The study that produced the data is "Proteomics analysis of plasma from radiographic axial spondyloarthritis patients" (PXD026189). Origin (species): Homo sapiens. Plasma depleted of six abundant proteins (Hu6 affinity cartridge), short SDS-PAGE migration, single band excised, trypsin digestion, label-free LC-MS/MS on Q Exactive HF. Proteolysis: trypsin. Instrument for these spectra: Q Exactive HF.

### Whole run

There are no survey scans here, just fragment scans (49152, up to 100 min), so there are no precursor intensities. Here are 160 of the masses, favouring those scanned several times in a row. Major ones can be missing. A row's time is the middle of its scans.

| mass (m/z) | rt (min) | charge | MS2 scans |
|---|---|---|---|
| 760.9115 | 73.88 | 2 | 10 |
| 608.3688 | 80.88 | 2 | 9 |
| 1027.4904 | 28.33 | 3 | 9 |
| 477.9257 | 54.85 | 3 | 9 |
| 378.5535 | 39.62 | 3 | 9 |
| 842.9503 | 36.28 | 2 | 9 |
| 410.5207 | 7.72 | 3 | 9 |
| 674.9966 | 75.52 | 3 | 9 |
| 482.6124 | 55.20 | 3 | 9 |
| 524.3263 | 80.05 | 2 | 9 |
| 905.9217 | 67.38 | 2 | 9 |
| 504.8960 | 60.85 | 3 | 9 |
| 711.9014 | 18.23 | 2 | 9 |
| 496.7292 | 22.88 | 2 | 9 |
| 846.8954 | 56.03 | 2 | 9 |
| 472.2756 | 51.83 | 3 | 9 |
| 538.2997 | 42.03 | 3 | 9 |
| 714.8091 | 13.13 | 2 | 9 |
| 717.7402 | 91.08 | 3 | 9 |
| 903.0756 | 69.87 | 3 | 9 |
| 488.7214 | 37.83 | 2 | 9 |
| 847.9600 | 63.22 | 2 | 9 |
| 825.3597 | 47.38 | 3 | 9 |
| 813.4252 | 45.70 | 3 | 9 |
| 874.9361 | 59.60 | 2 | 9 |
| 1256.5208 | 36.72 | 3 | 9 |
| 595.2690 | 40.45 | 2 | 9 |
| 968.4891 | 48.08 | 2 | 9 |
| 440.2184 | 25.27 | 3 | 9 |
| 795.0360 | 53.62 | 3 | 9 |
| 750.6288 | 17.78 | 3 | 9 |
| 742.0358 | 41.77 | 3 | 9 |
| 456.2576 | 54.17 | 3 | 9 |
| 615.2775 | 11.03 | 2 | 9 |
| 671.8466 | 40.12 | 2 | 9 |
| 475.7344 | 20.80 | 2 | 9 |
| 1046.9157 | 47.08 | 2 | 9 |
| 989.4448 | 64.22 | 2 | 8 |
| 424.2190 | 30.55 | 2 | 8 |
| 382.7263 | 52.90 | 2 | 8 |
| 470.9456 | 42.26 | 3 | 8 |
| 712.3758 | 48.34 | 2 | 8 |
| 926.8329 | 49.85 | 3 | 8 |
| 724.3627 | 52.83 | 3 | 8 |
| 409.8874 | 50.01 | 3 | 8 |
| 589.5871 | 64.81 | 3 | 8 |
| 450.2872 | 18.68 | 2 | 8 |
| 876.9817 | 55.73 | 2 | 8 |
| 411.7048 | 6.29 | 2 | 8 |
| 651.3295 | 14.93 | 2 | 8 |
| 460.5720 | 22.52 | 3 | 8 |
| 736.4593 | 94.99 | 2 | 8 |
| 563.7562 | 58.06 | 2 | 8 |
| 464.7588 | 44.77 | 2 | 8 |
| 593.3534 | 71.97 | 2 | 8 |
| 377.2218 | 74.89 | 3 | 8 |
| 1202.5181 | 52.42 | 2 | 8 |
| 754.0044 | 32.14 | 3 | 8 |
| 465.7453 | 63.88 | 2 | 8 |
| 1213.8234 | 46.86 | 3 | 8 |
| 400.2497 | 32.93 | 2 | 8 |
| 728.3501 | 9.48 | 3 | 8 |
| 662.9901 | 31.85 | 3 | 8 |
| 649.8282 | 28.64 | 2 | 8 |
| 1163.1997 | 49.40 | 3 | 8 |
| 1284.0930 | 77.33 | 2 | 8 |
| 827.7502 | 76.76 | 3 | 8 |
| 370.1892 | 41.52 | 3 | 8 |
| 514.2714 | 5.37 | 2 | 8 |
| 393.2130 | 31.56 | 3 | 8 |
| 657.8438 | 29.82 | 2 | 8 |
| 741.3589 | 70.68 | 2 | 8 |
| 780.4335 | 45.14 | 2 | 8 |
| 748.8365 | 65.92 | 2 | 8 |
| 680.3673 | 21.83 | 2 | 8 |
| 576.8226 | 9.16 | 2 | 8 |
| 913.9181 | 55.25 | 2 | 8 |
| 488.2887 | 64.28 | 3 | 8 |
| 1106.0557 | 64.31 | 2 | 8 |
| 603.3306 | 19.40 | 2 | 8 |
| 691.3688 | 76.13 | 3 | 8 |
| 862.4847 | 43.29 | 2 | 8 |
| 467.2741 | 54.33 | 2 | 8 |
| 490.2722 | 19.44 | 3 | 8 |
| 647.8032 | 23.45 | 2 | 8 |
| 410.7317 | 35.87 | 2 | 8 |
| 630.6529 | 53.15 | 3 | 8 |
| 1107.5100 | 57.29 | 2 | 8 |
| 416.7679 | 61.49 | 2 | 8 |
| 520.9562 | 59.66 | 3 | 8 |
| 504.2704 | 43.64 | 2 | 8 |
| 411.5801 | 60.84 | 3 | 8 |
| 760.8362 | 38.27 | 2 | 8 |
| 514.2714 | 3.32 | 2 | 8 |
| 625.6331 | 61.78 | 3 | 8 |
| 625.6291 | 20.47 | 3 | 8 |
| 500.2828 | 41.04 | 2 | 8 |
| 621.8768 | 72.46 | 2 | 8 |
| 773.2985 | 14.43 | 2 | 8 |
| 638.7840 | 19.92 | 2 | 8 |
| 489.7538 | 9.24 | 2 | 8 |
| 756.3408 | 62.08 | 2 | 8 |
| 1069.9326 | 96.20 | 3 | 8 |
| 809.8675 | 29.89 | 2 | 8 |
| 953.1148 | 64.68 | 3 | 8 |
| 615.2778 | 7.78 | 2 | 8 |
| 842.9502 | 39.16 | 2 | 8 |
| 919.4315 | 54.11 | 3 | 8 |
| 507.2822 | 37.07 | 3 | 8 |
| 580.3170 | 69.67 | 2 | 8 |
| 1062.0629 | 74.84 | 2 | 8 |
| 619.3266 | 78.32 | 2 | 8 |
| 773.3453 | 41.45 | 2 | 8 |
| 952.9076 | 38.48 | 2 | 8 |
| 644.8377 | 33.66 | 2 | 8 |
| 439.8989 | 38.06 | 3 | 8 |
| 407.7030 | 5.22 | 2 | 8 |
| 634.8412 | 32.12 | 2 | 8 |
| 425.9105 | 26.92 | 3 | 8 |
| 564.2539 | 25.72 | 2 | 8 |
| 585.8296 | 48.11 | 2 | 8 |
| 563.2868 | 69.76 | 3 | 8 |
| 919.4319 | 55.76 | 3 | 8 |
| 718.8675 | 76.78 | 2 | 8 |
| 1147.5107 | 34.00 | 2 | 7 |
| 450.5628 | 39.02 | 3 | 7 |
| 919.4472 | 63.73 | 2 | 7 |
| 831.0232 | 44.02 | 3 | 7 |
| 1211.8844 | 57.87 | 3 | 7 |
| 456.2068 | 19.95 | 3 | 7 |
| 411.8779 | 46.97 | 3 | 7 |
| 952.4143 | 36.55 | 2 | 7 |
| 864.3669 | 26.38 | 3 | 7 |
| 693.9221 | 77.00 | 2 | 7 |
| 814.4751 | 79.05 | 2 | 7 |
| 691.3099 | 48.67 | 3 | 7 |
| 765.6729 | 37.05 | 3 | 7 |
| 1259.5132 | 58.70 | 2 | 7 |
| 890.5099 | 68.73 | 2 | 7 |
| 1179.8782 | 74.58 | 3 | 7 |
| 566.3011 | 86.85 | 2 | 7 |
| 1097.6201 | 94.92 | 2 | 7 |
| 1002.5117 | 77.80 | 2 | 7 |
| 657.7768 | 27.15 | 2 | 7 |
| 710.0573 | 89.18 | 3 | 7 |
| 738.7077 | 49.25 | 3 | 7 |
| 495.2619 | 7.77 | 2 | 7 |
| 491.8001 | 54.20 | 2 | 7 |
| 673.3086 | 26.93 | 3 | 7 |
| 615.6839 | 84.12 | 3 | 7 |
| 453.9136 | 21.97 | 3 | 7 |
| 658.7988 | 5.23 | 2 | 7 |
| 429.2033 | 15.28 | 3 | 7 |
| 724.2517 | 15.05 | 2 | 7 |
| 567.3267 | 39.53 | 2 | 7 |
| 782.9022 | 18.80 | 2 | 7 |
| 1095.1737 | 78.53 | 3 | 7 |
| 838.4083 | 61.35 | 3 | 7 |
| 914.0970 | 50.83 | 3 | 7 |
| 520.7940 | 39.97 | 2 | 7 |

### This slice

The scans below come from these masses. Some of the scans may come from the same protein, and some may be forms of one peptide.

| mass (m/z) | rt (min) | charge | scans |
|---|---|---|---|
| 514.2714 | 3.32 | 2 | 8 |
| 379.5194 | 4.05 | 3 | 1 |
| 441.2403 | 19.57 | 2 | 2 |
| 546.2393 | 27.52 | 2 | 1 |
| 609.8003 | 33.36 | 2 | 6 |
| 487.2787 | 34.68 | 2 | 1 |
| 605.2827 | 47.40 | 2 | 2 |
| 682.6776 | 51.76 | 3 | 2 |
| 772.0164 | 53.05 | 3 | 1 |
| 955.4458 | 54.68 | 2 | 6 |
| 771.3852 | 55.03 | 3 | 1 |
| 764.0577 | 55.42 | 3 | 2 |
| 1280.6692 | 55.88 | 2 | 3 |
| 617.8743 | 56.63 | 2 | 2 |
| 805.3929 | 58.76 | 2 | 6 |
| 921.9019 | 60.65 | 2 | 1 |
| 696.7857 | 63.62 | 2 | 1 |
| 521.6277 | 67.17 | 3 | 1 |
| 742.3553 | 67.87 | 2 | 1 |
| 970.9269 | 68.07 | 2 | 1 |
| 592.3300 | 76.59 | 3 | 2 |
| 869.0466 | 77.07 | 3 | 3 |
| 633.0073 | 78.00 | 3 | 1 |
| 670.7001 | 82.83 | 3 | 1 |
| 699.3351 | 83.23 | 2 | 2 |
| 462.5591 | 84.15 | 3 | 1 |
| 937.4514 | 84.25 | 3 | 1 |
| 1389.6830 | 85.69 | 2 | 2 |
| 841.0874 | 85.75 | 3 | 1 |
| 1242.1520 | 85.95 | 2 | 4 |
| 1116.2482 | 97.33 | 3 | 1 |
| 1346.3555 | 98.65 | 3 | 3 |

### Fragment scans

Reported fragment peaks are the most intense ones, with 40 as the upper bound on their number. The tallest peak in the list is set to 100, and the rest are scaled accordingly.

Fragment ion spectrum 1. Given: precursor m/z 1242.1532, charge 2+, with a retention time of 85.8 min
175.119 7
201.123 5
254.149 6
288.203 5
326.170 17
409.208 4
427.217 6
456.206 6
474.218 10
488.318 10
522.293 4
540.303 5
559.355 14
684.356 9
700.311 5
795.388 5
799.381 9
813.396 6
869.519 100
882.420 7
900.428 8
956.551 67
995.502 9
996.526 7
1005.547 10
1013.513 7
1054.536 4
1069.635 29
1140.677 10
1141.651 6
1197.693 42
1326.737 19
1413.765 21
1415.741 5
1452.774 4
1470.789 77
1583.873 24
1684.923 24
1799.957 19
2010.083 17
Peak identities: y9 869.52 | y16 1470.79 | y10 956.55 | y13 1197.69 | y11 1069.64 | y18 1684.92 | y17 1583.87 | y15 1413.77 | y14 1326.74 | y19 1799.96 | y21 2010.08 | int(DPL) 326.17 | y5 559.36 | y12 1140.68 | b5 474.22 | y21 2+ 1005.55 | y4 488.32 | b8 799.38 | b7 684.36 | b10-H2O 995.50 | b9 900.43 | y1 175.12 | b10 1013.51 | b9-H2O 882.42 | b5-H2O 456.21 | int(PLDT) 427.22 | b3-H2O 254.15 | b2 201.12 | y2 288.20 | int(PLDTL) 540.30 | y16-H2O 1452.77 | y22-NH3 2+ 1054.54
First choice: VTASDPLDTLGSEGALSPGGVASLLR [0.99]

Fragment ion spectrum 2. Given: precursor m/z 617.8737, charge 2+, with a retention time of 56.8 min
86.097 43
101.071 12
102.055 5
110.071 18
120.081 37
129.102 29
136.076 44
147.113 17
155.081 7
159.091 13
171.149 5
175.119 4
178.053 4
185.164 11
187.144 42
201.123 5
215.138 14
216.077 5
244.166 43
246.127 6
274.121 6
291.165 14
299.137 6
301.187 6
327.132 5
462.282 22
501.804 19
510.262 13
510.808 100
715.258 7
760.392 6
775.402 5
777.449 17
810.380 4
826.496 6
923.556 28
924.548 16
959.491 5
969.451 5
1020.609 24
Peak identities: y10 2+ 510.81 | immonium L/I 86.10 | y2 244.17 | a2 187.14 | y1-H2O 129.10 | y9 923.56 | y10 1020.61 | y9 2+ 462.28 | y10-H2O 2+ 501.80 | y1 147.11 | b2 215.14 | int(PG) 155.08 | y8 826.50
First choice: TLPPGLLTPTPK [0.90]

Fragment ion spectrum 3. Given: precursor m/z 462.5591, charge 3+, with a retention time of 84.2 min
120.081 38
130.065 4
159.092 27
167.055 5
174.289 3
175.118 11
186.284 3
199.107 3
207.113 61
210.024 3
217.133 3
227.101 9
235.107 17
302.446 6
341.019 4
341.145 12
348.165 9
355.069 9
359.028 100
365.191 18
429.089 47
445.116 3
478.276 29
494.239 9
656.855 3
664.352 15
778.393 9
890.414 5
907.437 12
Peak identities: a2 207.11 | immonium F 120.08 | y3 478.28 | immonium W 159.09 | y2 365.19 | b2 235.11 | y4 664.35 | y6 907.44 | int(PEN) 341.15 | y1 175.12 | y5 778.39 | int(PE) 227.10 | y2-NH3 348.17 | y7-NH3 2+ 494.24 | y6-NH3 890.41 | int(PE-CO) 199.11
First choice: SFFPENWLW(kyn)R [0.90]

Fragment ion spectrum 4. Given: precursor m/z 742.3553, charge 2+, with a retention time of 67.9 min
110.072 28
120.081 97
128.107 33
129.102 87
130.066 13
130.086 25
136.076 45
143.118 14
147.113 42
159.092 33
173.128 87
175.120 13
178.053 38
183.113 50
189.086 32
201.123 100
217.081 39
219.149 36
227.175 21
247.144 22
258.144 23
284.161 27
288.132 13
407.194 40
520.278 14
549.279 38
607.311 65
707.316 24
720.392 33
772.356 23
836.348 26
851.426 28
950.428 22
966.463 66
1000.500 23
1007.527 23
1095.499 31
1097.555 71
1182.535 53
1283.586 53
Peak identities: b2 201.12 | y1-H2O 129.10 | a2 173.13 | y8 966.46 | y5 607.31 | y11 1283.59 | y10 1182.54 | b2-H2O 183.11 | y1 147.11 | y3 407.19 | int(SQ(deam)) 217.08 | y6 720.39 | int(TS) 189.09 | y9 1095.50 | y7 851.43 | b3-H2O 284.16 | y1-NH3 130.09 | y2-H2O 258.14 | y4 520.28
First choice: VTTSQ(deam)DMLSIMEK [0.99]

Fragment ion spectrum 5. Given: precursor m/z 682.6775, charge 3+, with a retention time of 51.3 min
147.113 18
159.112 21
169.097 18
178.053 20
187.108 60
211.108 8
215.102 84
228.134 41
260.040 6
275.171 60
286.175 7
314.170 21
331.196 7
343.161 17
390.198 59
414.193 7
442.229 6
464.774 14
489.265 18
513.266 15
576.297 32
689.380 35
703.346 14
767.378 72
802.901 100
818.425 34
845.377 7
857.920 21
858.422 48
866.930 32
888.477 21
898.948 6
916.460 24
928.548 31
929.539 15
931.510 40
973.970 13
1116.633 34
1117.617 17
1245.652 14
Peak identities: y16 2+ 802.90 | b2 215.10 | y15 2+ 767.38 | a2 187.11 | y3 275.17 | y4 390.20 | y17-NH3 2+ 858.42 | int(VQ) 228.13 | y9 931.51 | y7 689.38 | y11 1116.63 | y8 818.43 | y17 2+ 866.93 | y6 576.30 | y18 2+ 916.46 | b3 314.17 | y17-H2O 2+ 857.92 | y5 489.27 | y1 147.11 | int(DVQ) 343.16 | b5 513.27 | y13 2+ 703.35 | y19 2+ 973.97 | a3 286.18 | b4 442.23
First choice: VDVQAGAC(cam)EGKLELSVDGAK [0.99]

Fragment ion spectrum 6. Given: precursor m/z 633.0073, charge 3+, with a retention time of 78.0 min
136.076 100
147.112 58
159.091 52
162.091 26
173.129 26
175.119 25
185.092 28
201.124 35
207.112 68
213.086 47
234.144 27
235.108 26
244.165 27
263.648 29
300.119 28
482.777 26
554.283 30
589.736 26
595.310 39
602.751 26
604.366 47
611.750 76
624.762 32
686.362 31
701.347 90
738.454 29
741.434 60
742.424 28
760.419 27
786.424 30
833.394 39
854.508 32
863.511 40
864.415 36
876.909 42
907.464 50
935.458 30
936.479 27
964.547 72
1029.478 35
Peak identities: y1 147.11 | immonium W 159.09 | y6 604.37 | y16 3+ 595.31 | y8 854.51 | y12 2+ 686.36 | y14 2+ 786.42 | int(PDS) 300.12 | y2 234.14
First choice: LPDSLTTWEIHGLSLSK [0.90]

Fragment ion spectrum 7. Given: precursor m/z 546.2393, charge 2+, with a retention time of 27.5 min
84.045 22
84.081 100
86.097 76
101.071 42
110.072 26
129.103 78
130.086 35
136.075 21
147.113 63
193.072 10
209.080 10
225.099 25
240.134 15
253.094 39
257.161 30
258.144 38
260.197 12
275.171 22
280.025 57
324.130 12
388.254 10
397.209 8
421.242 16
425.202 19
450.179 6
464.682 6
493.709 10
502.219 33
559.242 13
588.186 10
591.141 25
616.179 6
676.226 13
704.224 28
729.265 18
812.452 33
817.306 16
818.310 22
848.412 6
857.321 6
Peak identities: immonium K-NH3 84.08 | y1-H2O 129.10 | immonium L/I 86.10 | y1 147.11 | immonium Q 101.07 | b2 253.09 | y2-NH3 258.14 | y1-NH3 130.09 | y2-H2O 257.16 | b6 704.22 | immonium H 110.07 | b5 591.14 | a2 225.10 | y2 275.17 | immonium Q-NH3 84.05 | b7 817.31 | a6 676.23 | b3 324.13 | y3 388.25
First choice: DHAVDLIQK with an iron(III) ion in place of three protons (+52.911 Da); the site is not settled [0.90]

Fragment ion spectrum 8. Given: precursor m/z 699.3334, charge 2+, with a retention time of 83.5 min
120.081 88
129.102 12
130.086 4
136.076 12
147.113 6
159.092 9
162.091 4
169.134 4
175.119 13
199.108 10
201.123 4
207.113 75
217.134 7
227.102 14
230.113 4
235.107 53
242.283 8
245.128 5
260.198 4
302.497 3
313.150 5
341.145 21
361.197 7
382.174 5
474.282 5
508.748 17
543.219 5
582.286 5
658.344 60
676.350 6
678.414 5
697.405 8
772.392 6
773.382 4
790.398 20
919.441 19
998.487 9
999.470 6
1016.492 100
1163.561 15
Against scan 3, this peptide measures about 12.00 Da heavier. Recurring here: that scan's b2 and y1. Shifted by that mass: that scan's y4 to 676.35, y5 to 790.40, y6 to 919.44.
Peak identities: y7 1016.49 | immonium F 120.08 | a2 207.11 | y4-H2O 658.34 | b2 235.11 | int(PEN) 341.15 | y5 790.40 | y6 919.44 | y7 2+ 508.75 | y8 1163.56 | int(PE) 227.10 | y1 175.12 | int(PE-CO) 199.11 | y7-H2O 998.49 | immonium W 159.09 | y2 361.20 | int(FP-CO) 217.13 | y7-NH3 999.47 | y4 676.35 | int(PENW(ox)) 543.22 | int(FP) 245.13 | b3 382.17 | y8 2+ 582.29 | y3 474.28
First choice: SFFPENW(ox)LWR [0.90]

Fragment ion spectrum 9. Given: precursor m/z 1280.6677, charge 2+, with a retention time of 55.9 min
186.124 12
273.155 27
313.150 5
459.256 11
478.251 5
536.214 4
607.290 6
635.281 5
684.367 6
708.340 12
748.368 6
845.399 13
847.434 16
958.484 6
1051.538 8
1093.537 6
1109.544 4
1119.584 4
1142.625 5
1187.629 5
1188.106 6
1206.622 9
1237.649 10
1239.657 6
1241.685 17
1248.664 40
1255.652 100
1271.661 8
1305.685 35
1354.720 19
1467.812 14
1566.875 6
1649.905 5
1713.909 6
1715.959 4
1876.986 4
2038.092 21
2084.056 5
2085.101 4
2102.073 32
Peak identities: no ion series assigned
First choice: unassigned

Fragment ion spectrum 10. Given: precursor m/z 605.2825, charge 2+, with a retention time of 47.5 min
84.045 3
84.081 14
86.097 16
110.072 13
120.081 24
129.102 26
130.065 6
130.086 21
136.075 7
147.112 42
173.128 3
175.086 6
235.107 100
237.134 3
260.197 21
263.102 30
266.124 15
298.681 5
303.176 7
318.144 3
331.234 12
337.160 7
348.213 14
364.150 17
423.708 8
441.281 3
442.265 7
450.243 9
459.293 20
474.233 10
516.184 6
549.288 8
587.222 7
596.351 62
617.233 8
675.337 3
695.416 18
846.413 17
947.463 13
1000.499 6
Peak identities: a2 235.11 | y5 596.35 | y1 147.11 | b2 263.10 | y1-H2O 129.10 | immonium F 120.08 | y1-NH3 130.09 | y2 260.20 | y4 459.29 | y6 695.42 | b3 364.15 | y7 846.41 | immonium L/I 86.10 | int(HQ) 266.12 | immonium K-NH3 84.08 | y6 2+ 348.21 | y8 947.46 | immonium H 110.07 | y3 331.23 | y8 2+ 474.23 | int(HQAL) 450.24 | y7 2+ 423.71 | y4-NH3 442.27 | int(HQA) 337.16 | int(C(triox)VHQ) 516.18 | y5 2+ 298.68 | immonium Q-NH3 84.05 | int(VH) 237.13 | y4-H2O 441.28
First choice: DFTC(triox)VHQALK [0.90]

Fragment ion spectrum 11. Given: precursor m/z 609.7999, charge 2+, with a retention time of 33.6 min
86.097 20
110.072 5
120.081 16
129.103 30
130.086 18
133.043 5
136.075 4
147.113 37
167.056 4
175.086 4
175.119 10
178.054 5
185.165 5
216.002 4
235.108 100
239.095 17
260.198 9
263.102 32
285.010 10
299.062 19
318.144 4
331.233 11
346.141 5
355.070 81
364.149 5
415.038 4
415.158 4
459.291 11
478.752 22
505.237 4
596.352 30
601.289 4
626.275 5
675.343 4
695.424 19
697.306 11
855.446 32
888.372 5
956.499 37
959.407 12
Relative to scan 10, the neutral mass is about 9.03 Da heavier. Recurring here: scan 10's b2, b3, y1, y2, y3, y4, y5 and y6. Moved by the same mass, divided by the ion's charge: scan 10's y7 to 855.45, y8 to 956.50, y8 2+ to 478.75.
Peak identities: a2 235.11 | y1 147.11 | y8 956.50 | y7 855.45 | b2 263.10 | y1-H2O 129.10 | y5 596.35 | y8 2+ 478.75 | immonium L/I 86.10 | y6 695.42 | y1-NH3 130.09 | immonium F 120.08 | b8 959.41 | y3 331.23 | y4 459.29 | y2 260.20 | b7 888.37 | b3 364.15 | immonium H 110.07 | immonium C(cam) 133.04 | b3-H2O 346.14 | p-NH3 2+ 601.29
First choice: DFTC(cam)VHQALK [0.99]

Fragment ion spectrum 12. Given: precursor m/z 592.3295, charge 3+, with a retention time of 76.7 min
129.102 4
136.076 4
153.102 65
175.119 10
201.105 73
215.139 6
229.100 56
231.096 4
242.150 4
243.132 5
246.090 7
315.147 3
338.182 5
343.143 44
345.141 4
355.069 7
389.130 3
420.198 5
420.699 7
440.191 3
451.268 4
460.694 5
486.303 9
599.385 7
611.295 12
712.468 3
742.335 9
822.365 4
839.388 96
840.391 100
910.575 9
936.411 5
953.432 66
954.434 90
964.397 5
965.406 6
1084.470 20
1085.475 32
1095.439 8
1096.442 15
Peak identities: y1 175.12 | y4 486.30 | y8 910.58 | y5 599.39 | a2 215.14 | b2 243.13 | y6 712.47
First choice: LEMSKFQ(deam)PTLLTLPR [0.55] / LEMSKFQPTLLTLPR picked at isotope +1 [0.05] / other [0.40]

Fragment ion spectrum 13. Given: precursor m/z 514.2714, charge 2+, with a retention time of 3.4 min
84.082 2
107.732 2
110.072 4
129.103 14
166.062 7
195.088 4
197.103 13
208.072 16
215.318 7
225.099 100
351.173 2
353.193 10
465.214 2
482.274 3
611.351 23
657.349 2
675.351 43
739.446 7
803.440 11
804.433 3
Peak identities: b2 225.10 | y6 675.35 | y6-CH4SO 611.35 | y1-H2O 129.10 | a2 197.10 | y7 803.44 | b3 353.19 | y7-CH4SO 739.45 | immonium H 110.07 | p-CH4SO 2+ 482.27 | immonium K-NH3 84.08 | y3 351.17 | y4 465.21
First choice: SHKPLNM(ox)GK [0.99]

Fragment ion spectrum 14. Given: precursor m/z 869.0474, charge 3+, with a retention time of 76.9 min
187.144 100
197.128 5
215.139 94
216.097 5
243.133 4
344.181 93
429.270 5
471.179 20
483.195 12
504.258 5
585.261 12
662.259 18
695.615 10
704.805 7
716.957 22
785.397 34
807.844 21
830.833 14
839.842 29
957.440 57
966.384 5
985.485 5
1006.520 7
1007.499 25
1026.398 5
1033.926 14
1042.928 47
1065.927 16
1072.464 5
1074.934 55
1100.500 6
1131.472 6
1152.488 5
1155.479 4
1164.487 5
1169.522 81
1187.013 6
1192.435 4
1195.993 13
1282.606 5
Peak identities: a2 187.14 | b2 215.14 | b3 344.18 | y10 1169.52 | y8 957.44 | y19 2+ 1074.93 | y6 785.40 | y19-H2O 2+ 1065.93 | y21 2+ 1195.99 | y10 2+ 585.26 | y20 2+ 1131.47 | y21-H2O 2+ 1187.01 | y11 1282.61 | y9 1072.46 | b2-H2O 197.13 | y10-NH3 1152.49 | y18 2+ 1026.40 | int(LE) 243.13
First choice: TLEIPGNSDPNM(ox)IPDGDFNSYVR + a potassium ion in place of a proton (+37.956 Da) (site open) [0.30] / TLEIP(ox)GNSDPNMIPDGDFNSYVR + a potassium ion in place of a proton (+37.956 Da) (site open) [0.10] / other [0.60]

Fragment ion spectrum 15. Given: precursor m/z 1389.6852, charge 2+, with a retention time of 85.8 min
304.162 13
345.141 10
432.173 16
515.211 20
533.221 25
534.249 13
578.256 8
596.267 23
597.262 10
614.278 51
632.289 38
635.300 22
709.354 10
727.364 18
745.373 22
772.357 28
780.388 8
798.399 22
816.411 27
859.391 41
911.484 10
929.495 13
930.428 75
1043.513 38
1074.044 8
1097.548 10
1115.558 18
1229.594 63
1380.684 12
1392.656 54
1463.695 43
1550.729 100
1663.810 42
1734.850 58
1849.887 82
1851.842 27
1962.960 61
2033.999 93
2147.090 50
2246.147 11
Peak identities: y13 1550.73 | y18 2034.00 | y16 1849.89 | y8 930.43 | y10 1229.59 | y17 1962.96 | y15 1734.85 | y11 1392.66 | b6-H2O 614.28 | y19 2147.09 | y12 1463.70 | y14 1663.81 | y7 859.39 | y9 1043.51 | b6 632.29 | y6 772.36 | b8 816.41 | b5 533.22 | y5 635.30 | b7 745.37 | b8-H2O 798.40 | b5-H2O 515.21 | b7-H2O 727.36 | b11 1115.56 | b4 432.17 | y2 304.16 | b9 929.50 | y4 534.25 | p-H2O 2+ 1380.68 | y20 2246.15 | b11-H2O 1097.55 | int(TQD) 345.14 | b9-H2O 911.48 | y19 2+ 1074.04
First choice: STQDTVIALDALSAYWIASHTTEER [0.99]

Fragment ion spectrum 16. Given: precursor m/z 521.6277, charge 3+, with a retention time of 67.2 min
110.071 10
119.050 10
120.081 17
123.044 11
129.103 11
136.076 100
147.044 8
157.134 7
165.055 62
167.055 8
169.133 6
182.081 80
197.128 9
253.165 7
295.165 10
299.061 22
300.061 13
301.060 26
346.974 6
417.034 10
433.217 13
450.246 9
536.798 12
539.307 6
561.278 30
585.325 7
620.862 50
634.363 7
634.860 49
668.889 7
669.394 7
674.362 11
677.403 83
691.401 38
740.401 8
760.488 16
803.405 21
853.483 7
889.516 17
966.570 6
Peak identities: immonium Y 136.08 | y1 182.08 | b10 2+ 634.86 | b11 2+ 691.40 | b4 561.28 | b6 803.41 | immonium F 120.08 | y7 889.52 | b3 433.22 | b8 2+ 536.80 | b5 674.36 | y2 295.17 | int(PV) 197.13 | b9 2+ 585.33 | int(PV-CO) 169.13
First choice: RFEQLELRPVLY [0.99]

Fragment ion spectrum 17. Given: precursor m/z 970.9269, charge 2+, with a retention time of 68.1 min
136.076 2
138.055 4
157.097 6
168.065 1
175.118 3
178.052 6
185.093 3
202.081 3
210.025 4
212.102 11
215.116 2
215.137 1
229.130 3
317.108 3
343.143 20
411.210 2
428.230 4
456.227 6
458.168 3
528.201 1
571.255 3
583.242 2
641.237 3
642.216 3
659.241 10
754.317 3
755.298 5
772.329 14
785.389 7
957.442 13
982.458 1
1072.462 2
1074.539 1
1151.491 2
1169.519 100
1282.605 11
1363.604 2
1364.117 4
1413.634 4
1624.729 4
Peak identities: y10 1169.52 | int(PNM) 343.14 | b7 772.33 | y8 957.44 | y11 1282.61 | int(PN) 212.10 | b6 659.24 | y6 785.39 | int(PNMI) 456.23 | b7-NH3 755.30 | y12 1413.63 | y14 1624.73 | b2 202.08 | int(DPNM) 458.17 | b6-NH3 642.22 | b6-H2O 641.24 | y1 175.12 | b3 317.11 | b7-H2O 754.32 | immonium Y 136.08 | y10-H2O 1151.49 | y9 1072.46 | b5 528.20
First choice: NSDPNMIPDGDFNSYVR [0.99]

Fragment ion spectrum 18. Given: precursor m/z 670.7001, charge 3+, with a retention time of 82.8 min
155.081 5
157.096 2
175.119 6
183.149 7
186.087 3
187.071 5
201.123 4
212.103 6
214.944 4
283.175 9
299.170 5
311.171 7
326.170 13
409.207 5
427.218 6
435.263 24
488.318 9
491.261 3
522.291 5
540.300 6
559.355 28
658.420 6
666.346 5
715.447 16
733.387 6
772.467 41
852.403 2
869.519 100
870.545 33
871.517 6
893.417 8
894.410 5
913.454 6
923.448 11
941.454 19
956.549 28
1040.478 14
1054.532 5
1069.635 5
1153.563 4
Against scan 1, the neutral mass is about 473.21 Da lighter. Shared peaks include scan 1's y1, y4, y5, y9, y10 and y11. Shifted by that mass: that scan's b8 to 326.17 (b3 here), b9 to 427.22 (b4 here), b10 to 540.30 (b5 here).
Peak identities: y9 869.52 | y8 772.47 | y10 956.55 | y5 559.36 | y9 2+ 435.26 | b10 941.45 | y7 715.45 | b3 326.17 | b10-H2O 923.45 | y4 488.32 | int(PGGV) 311.17 | a2 183.15 | int(PGG) 212.10 | y6 658.42 | y1 175.12 | a10 913.45 | b4 427.22 | b5 540.30 | b11 1054.53 | int(PG) 155.08 | int(EG) 187.07 | y11 1069.64 | b5-H2O 522.29 | b4-H2O 409.21 | b7-H2O 666.35 | int(LS) 201.12 | int(GV) 157.10 | b9-H2O 852.40
First choice: PLDTLGSEGALSPGGVASLLR [0.99]

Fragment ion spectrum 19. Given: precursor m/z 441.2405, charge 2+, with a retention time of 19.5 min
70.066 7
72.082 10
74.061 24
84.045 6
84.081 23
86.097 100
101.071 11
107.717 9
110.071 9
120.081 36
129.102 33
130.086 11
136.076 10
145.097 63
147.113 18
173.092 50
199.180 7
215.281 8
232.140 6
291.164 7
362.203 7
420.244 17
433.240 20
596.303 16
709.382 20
Peak identities: immonium L/I 86.10 | a2 145.10 | b2 173.09 | y1-H2O 129.10 | a1 74.06 | immonium K-NH3 84.08 | y7 709.38 | y5 433.24 | y1 147.11 | y6 596.30 | y1-NH3 130.09 | immonium Y 136.08 | y4 362.20 | y3 291.16
First choice: TALYAAGSK [0.99]

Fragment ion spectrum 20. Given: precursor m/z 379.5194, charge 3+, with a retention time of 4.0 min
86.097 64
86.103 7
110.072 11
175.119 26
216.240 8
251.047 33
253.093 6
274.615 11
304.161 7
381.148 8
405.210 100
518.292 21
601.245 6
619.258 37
Peak identities: y3 405.21 | immonium L/I 86.10 | b6 619.26 | y1 175.12 | y4 518.29 | b5 2+ 274.62 | immonium H 110.07 | y2 304.16 | b6-H2O 601.25 | int(HD) 253.09
First choice: THHDGAITER [0.99]

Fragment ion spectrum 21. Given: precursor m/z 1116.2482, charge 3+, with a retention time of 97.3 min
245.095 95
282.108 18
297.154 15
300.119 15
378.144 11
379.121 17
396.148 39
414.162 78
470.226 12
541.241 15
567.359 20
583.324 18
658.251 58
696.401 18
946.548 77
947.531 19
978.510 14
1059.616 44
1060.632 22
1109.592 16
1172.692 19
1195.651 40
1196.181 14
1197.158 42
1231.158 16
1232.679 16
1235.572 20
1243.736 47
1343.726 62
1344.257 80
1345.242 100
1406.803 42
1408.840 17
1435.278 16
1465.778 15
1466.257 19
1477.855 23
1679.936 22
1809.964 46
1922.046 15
Peak identities: y24 2+ 1345.24 | int(PM(ox)) 245.10 | b4 414.16 | y8 946.55 | b6 658.25 | y11 1243.74 | y9 1059.62 | y12 1406.80 | y21 2+ 1197.16 | b4-H2O 396.15 | y13 1477.86 | y15 1679.94 | b12 1235.57 | y10 1172.69 | y5 583.32 | y6 696.40 | b3-NH3 282.11 | y22 2+ 1232.68 | int(PM(ox)PQA) 541.24 | int(PSD) 300.12 | y17 1922.05 | int(PQA) 297.15
First choice: NPSDPM(ox)PQAPALW(kyn)IETTAYALLHLLLHEGK [0.85] / other [0.15]

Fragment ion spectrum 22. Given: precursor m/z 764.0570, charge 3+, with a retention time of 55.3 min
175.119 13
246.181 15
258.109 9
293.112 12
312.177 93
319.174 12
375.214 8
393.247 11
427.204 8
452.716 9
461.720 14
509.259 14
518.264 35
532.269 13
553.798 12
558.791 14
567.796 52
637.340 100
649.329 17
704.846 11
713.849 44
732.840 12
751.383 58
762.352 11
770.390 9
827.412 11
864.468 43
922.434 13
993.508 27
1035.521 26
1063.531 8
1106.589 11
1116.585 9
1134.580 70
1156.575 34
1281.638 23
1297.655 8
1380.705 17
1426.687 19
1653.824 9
Peak identities: y5 637.34 | y2 312.18 | b10 1134.58 | y6 751.38 | b10 2+ 567.80 | b12 2+ 713.85 | y7 864.47 | b9 2+ 518.26 | y9 1156.58 | y8 993.51 | b9 1035.52 | b12 1426.69 | b11 2+ 649.33 | b8 2+ 461.72 | b10-H2O 2+ 558.79 | b9-H2O 2+ 509.26 | b8 922.43 | y1 175.12 | y5 2+ 319.17 | int(YE) 293.11 | a10 1106.59 | b14 2+ 827.41 | b12-H2O 2+ 704.85 | b8-H2O 2+ 452.72 | b13 2+ 770.39 | b14 1653.82 | b3 258.11 | b10-H2O 1116.59 | y3 427.20 | b11 1297.66
First choice: EGAIHREELVYELNPLDHR [0.99]

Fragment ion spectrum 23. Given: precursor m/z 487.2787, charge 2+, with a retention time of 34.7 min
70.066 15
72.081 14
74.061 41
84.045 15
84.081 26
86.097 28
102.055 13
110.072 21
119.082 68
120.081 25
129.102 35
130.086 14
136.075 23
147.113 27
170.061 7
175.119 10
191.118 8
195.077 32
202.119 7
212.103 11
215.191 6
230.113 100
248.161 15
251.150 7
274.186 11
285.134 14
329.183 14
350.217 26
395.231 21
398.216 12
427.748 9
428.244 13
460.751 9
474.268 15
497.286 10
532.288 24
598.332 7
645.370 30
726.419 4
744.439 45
Peak identities: b2 230.11 | y6 744.44 | a1 74.06 | y1-H2O 129.10 | y5 645.37 | immonium L/I 86.10 | y1 147.11 | immonium K-NH3 84.08 | int(VLH) 350.22 | immonium F 120.08 | y4 532.29 | y3 395.23 | immonium H 110.07 | y2 248.16 | immonium Q-NH3 84.05 | immonium V 72.08 | b3 329.18 | int(HF) 285.13 | y1-NH3 130.09 | y7-NH3 2+ 428.24 | int(LHF) 398.22 | b2-H2O 212.10 | int(VLHF) 497.29 | y7-H2O 2+ 427.75 | a2 202.12 | int(LH) 251.15
First choice: TQVLHFTK [0.99]

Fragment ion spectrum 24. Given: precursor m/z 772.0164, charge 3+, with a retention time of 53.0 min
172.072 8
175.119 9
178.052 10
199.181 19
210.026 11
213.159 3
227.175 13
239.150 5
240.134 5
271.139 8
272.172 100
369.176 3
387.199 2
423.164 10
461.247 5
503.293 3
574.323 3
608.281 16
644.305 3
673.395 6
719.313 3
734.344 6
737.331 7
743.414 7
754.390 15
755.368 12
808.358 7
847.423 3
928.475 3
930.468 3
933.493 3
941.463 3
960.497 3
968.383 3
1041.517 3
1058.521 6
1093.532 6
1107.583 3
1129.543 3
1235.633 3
Peak identities: y2 272.17 | a2 199.18 | y5 608.28 | b2 227.18 | y3 423.16 | y1 175.12 | y6 737.33 | y7 808.36 | b9-H2O 941.46 | y6-H2O 719.31 | y8 968.38
First choice: LLATLC(cam)SAEVC(cam)QC(cam)AEGKC(triox)PR [0.40] / other [0.60]

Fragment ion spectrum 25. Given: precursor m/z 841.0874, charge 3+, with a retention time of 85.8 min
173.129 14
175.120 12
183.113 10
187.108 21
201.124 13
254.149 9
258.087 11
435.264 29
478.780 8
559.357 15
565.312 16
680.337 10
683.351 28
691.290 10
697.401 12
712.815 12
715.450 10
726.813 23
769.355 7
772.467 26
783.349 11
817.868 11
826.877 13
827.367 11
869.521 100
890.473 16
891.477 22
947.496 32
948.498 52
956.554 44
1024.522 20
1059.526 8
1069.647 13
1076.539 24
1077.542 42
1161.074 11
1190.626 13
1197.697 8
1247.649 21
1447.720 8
Peak identities: y9 869.52 | y10 956.55 | y9 2+ 435.26 | y8 772.47 | y21 2+ 1024.52 | y5 559.36 | a2 173.13 | b2 201.12 | y11 1069.65 | y1 175.12 | y24 2+ 1161.07 | y7 715.45 | b2-H2O 183.11 | b3-H2O 254.15 | y10 2+ 478.78 | y13 1197.70
First choice: VTASDPLDTLGSEGALSPGGVASLLR and a calcium ion in place of two protons (+37.947 Da), position not fixed by the fragments [0.40] / other [0.60]

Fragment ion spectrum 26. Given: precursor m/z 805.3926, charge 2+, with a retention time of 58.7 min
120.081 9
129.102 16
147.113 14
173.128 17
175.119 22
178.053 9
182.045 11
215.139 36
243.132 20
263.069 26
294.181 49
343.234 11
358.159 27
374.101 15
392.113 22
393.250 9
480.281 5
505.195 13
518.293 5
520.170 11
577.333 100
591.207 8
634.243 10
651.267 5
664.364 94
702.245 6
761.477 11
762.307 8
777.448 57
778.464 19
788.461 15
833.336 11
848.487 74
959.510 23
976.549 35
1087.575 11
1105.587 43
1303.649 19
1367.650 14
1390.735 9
Peak identities: y5 577.33 | y6 664.36 | y8 848.49 | y7 777.45 | y2 294.18 | y10 1105.59 | a2 215.14 | y9 976.55 | b3 358.16 | int(DM(ox)) 263.07 | y9-NH3 959.51 | int(EDM(ox)) 392.11 | b2 243.13 | y12-CH4SO 1303.65 | y1-H2O 129.10 | int(EDM(ox)-H2O) 374.10 | y12 1367.65 | y1 147.11 | b4 505.20 | y10-H2O 1087.58 | int(DM(ox)EQ) 520.17 | b7 833.34 | b5 634.24 | y3 393.25 | immonium F 120.08 | b6 762.31 | y4 480.28
First choice: LEDM(ox)EQALSPSVFK [0.99]

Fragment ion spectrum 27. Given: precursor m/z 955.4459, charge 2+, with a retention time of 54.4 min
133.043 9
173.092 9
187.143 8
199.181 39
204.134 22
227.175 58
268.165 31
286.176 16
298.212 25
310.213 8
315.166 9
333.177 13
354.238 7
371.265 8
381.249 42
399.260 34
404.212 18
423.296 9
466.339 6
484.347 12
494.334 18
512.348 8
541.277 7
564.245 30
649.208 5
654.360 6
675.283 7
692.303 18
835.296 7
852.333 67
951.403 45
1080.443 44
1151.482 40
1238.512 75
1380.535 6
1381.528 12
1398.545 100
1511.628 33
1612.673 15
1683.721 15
Peak identities: y12 1398.55 | y11 1238.51 | y7 852.33 | b2 227.18 | y8 951.40 | y9 1080.44 | b4-H2O 381.25 | y10 1151.48 | a2 199.18 | b4 399.26 | y13 1511.63 | int(LAT-H2O) 268.17 | y5 564.25 | b3 298.21 | y2 204.13 | b5-H2O 494.33 | y4 404.21 | y6 692.30 | int(LAT) 286.18 | y14 1612.67 | y15 1683.72 | y3 333.18 | y12-NH3 1381.53 | a5 484.35 | immonium C(cam) 133.04 | int(AT) 173.09 | y3-H2O 315.17 | b5 512.35 | a4 371.27 | y6-NH3 675.28 | y12-H2O 1380.54 | b6-H2O 654.36
First choice: LLATLC(cam)SAEVC(cam)QC(cam)AEGK [0.99]

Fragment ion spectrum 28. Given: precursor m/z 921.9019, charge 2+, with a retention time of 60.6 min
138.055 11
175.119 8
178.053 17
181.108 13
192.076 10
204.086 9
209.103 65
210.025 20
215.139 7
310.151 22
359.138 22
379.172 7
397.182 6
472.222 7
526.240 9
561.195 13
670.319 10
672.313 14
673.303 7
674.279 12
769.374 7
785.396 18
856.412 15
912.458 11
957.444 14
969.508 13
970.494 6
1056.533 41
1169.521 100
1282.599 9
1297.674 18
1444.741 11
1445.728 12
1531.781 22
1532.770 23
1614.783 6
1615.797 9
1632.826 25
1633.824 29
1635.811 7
Relative to scan 17, this peptide measures about 98.05 Da lighter. Shared peaks include that scan's y1, y6, y8, y10 and y11. Moved by the same mass: scan 17's b6 to 561.20 (b5 here), b7 to 674.28 (b6 here).
Peak identities: y10 1169.52 | int(PNM(ox)) 359.14 | y6 785.40 | y8 957.44 | b5 561.20 | b6 674.28 | y11 1282.60 | y1 175.12 | int(PNM(ox)I) 472.22
First choice: SDPNM(ox)IPDGDFNSYVR [0.85] / other [0.15]

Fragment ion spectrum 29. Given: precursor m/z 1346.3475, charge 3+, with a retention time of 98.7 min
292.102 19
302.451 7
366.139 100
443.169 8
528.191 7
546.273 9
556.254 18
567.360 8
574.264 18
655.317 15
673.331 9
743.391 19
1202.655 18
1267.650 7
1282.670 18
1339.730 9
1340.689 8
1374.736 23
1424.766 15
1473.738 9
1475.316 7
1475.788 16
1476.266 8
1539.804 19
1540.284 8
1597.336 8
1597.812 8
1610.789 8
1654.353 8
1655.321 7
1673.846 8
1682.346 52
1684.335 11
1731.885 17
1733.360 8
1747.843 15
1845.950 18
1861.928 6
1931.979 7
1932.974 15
Peak identities: y32 2+ 1682.35 | y26 2+ 1374.74 | y7 743.39 | b6-H2O 556.25 | b6 574.26 | y24 2+ 1282.67 | y33 2+ 1731.89 | y16 1747.84 | y18 isotope 1932.97 | b7-H2O 655.32 | y14 1473.74 | b7 673.33 | y15 1610.79 | b5-H2O 443.17 | y32-NH3 2+ 1673.85 | y18 1931.98
First choice: SMQGGLVGNDETVALTAFVTIALHHGLAVFQDEGAEPLK picked at isotope +1 [0.20] / SMQGGLVGN(deam)DETVALTAFVTIALHHGLAVFQDEGAEPLK [0.10] / other [0.70]

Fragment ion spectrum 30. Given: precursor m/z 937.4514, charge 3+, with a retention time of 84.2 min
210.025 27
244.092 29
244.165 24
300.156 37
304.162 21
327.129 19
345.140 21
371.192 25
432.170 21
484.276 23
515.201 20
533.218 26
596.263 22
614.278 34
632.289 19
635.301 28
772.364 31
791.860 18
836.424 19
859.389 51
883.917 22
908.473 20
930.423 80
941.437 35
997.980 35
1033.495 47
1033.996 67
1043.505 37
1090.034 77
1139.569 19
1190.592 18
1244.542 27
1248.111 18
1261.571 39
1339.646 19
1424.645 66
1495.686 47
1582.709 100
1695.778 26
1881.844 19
Relative to scan 15, this peptide measures about 31.98 Da heavier. Recurring here: scan 15's b5, b6, y2, y5, y6, y7, y8 and y9. Shifted by that mass: that scan's y10 to 1261.57, y11 to 1424.65, y12 to 1495.69, y13 to 1582.71, y14 to 1695.78.
Peak identities: y13 1582.71 | y8 930.42 | y19 2+ 1090.03 | y18 2+ isotope 1034.00 | y11 1424.65 | y7 859.39 | y18 2+ 1033.50 | y12 1495.69 | y10 1261.57 | int(ALD) 300.16 | y9 1043.51 | y17 2+ 997.98 | y16 2+ 941.44 | b6-H2O 614.28 | y6 772.36 | int(QD) 244.09 | y5 635.30 | y10-NH3 1244.54 | y14 1695.78 | b5 533.22 | int(ALDA) 371.19 | y15 2+ 883.92 | int(TQD) 345.14 | y2 304.16 | b4 432.17 | b5-H2O 515.20 | int(TQD-H2O) 327.13 | b6 632.29 | y20 2+ 1139.57 | y16 1881.84 | y13 2+ 791.86
First choice: STQDTVIALDALSAYW(diox)IASHTTEER [0.90]

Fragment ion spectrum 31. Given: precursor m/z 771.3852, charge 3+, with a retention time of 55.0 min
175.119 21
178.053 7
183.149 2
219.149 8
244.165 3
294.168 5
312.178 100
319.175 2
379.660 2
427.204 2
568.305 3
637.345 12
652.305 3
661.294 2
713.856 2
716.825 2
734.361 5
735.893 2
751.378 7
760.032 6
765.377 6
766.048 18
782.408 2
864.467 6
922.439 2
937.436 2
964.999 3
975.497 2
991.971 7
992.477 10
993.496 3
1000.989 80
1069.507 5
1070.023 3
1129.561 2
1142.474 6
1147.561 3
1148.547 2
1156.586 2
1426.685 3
Peak identities: y2 312.18 | b17 2+ 1000.99 | y1 175.12 | y5 637.35 | b17-NH3 2+ 992.48 | y6 751.38 | b17-H2O 2+ 991.97 | p-H2O 3+ 765.38 | y7 864.47 | y6-NH3 734.36 | b18 2+ 1069.51 | y2-H2O 294.17 | y8 993.50 | b10 1156.59 | y3 427.20 | y5 2+ 319.18 | y8-H2O 975.50
First choice: EGAIHREELVYELNPLDHR, carrying a sodium ion in place of a proton (+21.982 Da) at an undetermined site [0.40] / other [0.60]

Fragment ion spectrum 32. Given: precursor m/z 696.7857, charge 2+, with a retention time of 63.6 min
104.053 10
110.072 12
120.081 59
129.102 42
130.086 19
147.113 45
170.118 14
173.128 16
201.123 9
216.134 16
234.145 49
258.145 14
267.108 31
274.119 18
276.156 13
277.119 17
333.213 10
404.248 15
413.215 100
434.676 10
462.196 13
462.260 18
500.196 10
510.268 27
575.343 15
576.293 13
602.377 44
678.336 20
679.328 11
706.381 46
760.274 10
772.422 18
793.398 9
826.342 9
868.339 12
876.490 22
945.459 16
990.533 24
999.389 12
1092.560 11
Peak identities: immonium F 120.08 | y2 234.15 | y1 147.11 | y1-H2O 129.10 | y1-NH3 130.09 | b3-H2O 274.12 | y8 772.42 | y2-H2O 216.13 | y4 404.25 | int(AVS) 258.15 | y6 576.29 | y3 333.21
First choice: GSFEFPVGDAVSK and an iron(III) ion in place of three protons (+52.911 Da), position not fixed by the fragments [0.90]

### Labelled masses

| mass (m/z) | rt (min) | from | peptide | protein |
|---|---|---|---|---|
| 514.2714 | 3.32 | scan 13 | SHKPLNM(ox)GK | C4A (or a close relative) |
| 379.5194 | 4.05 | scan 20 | THHDGAITER | CFD |
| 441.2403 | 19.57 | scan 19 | TALYAAGSK | C4A (or a close relative) |
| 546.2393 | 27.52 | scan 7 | DHAVDLIQK plus an iron(III) ion in place of three protons (+52.911 Da), site not determined | C4A (or a close relative) |
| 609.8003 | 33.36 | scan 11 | DFTC(cam)VHQALK | SERPING1 |
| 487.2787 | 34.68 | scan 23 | TQVLHFTK | C4A (or a close relative) |
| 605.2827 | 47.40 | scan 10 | DFTC(triox)VHQALK | SERPING1 |
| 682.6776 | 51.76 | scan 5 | VDVQAGAC(cam)EGKLELSVDGAK | C4A (or a close relative) |
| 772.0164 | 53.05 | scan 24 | LLATLC(cam)SAEVC(cam)QC(cam)AEGKC(triox)PR (only a guess) | C4A (or a close relative), if the peptide is right |
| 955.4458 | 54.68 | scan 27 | LLATLC(cam)SAEVC(cam)QC(cam)AEGK | C4A (or a close relative) |
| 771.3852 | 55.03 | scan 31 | EGAIHREELVYELNPLDHR + a sodium ion in place of a proton (+21.982 Da) (site open) (only a guess) | C4A (or a close relative), if the peptide is right |
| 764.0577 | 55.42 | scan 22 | EGAIHREELVYELNPLDHR | C4A (or a close relative) |
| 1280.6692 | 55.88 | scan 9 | unknown | - |
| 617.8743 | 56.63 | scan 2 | TLPPGLLTPTPK | GP1BA |
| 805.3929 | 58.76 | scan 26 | LEDM(ox)EQALSPSVFK | SERPING1 |
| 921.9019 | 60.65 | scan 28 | SDPNM(ox)IPDGDFNSYVR | C4A (or a close relative) |
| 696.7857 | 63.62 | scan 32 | GSFEFPVGDAVSK, carrying an iron(III) ion in place of three protons (+52.911 Da) at an undetermined site | C4A (or a close relative) |
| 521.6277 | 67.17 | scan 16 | RFEQLELRPVLY | C4A (or a close relative) |
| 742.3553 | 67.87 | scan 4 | VTTSQ(deam)DMLSIMEK | SERPING1 |
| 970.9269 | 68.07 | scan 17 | NSDPNMIPDGDFNSYVR | C4A (or a close relative) |
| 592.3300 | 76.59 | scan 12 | LEMSKFQ(deam)PTLLTLPR (uncertain) | SERPING1, if the peptide is right |
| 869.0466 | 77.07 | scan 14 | TLEIPGNSDPNM(ox)IPDGDFNSYVR with a potassium ion in place of a proton (+37.956 Da) (unlocalised) (only a guess) | C4A (or a close relative), if the peptide is right |
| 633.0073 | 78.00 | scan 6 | LPDSLTTWEIHGLSLSK | C4A (or a close relative) |
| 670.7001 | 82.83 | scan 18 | PLDTLGSEGALSPGGVASLLR | C4A (or a close relative) |
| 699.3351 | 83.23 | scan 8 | SFFPENW(ox)LWR | C4A (or a close relative) |
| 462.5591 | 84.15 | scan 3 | SFFPENWLW(kyn)R | C4A (or a close relative) |
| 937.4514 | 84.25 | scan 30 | STQDTVIALDALSAYW(diox)IASHTTEER | C4A (or a close relative) |
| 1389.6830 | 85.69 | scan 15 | STQDTVIALDALSAYWIASHTTEER | C4A (or a close relative) |
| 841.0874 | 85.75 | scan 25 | VTASDPLDTLGSEGALSPGGVASLLR, carrying a calcium ion in place of two protons (+37.947 Da) at an undetermined site (only a guess) | C4A (or a close relative), if the peptide is right |
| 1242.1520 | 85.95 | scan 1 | VTASDPLDTLGSEGALSPGGVASLLR | C4A (or a close relative) |
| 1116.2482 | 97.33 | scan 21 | NPSDPM(ox)PQAPALW(kyn)IETTAYALLHLLLHEGK | C4A (or a close relative) |
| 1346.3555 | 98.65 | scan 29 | SMQGGLVGNDETVALTAFVTIALHHGLAVFQDEGAEPLK picked at isotope +1 (only a guess) | C4A (or a close relative), if the peptide is right |

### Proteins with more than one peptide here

- Scans 1, 3, 5, 6, 7, 8, 13, 15, 16, 17, 18, 19, 21, 22, 23, 27, 28, 30 and 32: 17 peptides of Complement C4-A (C4A, P0C0L4). These scans cover residues 560-579, 606-623, 776-785, 799-815, 845-856, 917-929, 936-954, 963-1005, 1043-1051, 1249-1278, 1301-1325, 1578-1594 and 1648-1655 of its 1744 residues. Each could also come from a close relative. Scans 14, 24, 25, 29 and 31 may belong here too.
- Scans 4, 10, 11 and 26: 3 peptides of Plasma protease C1 inhibitor (SERPING1, P05155). These scans cover residues 202-211, 367-380 and 403-415 of its 500 residues. Scan 12 may belong here too.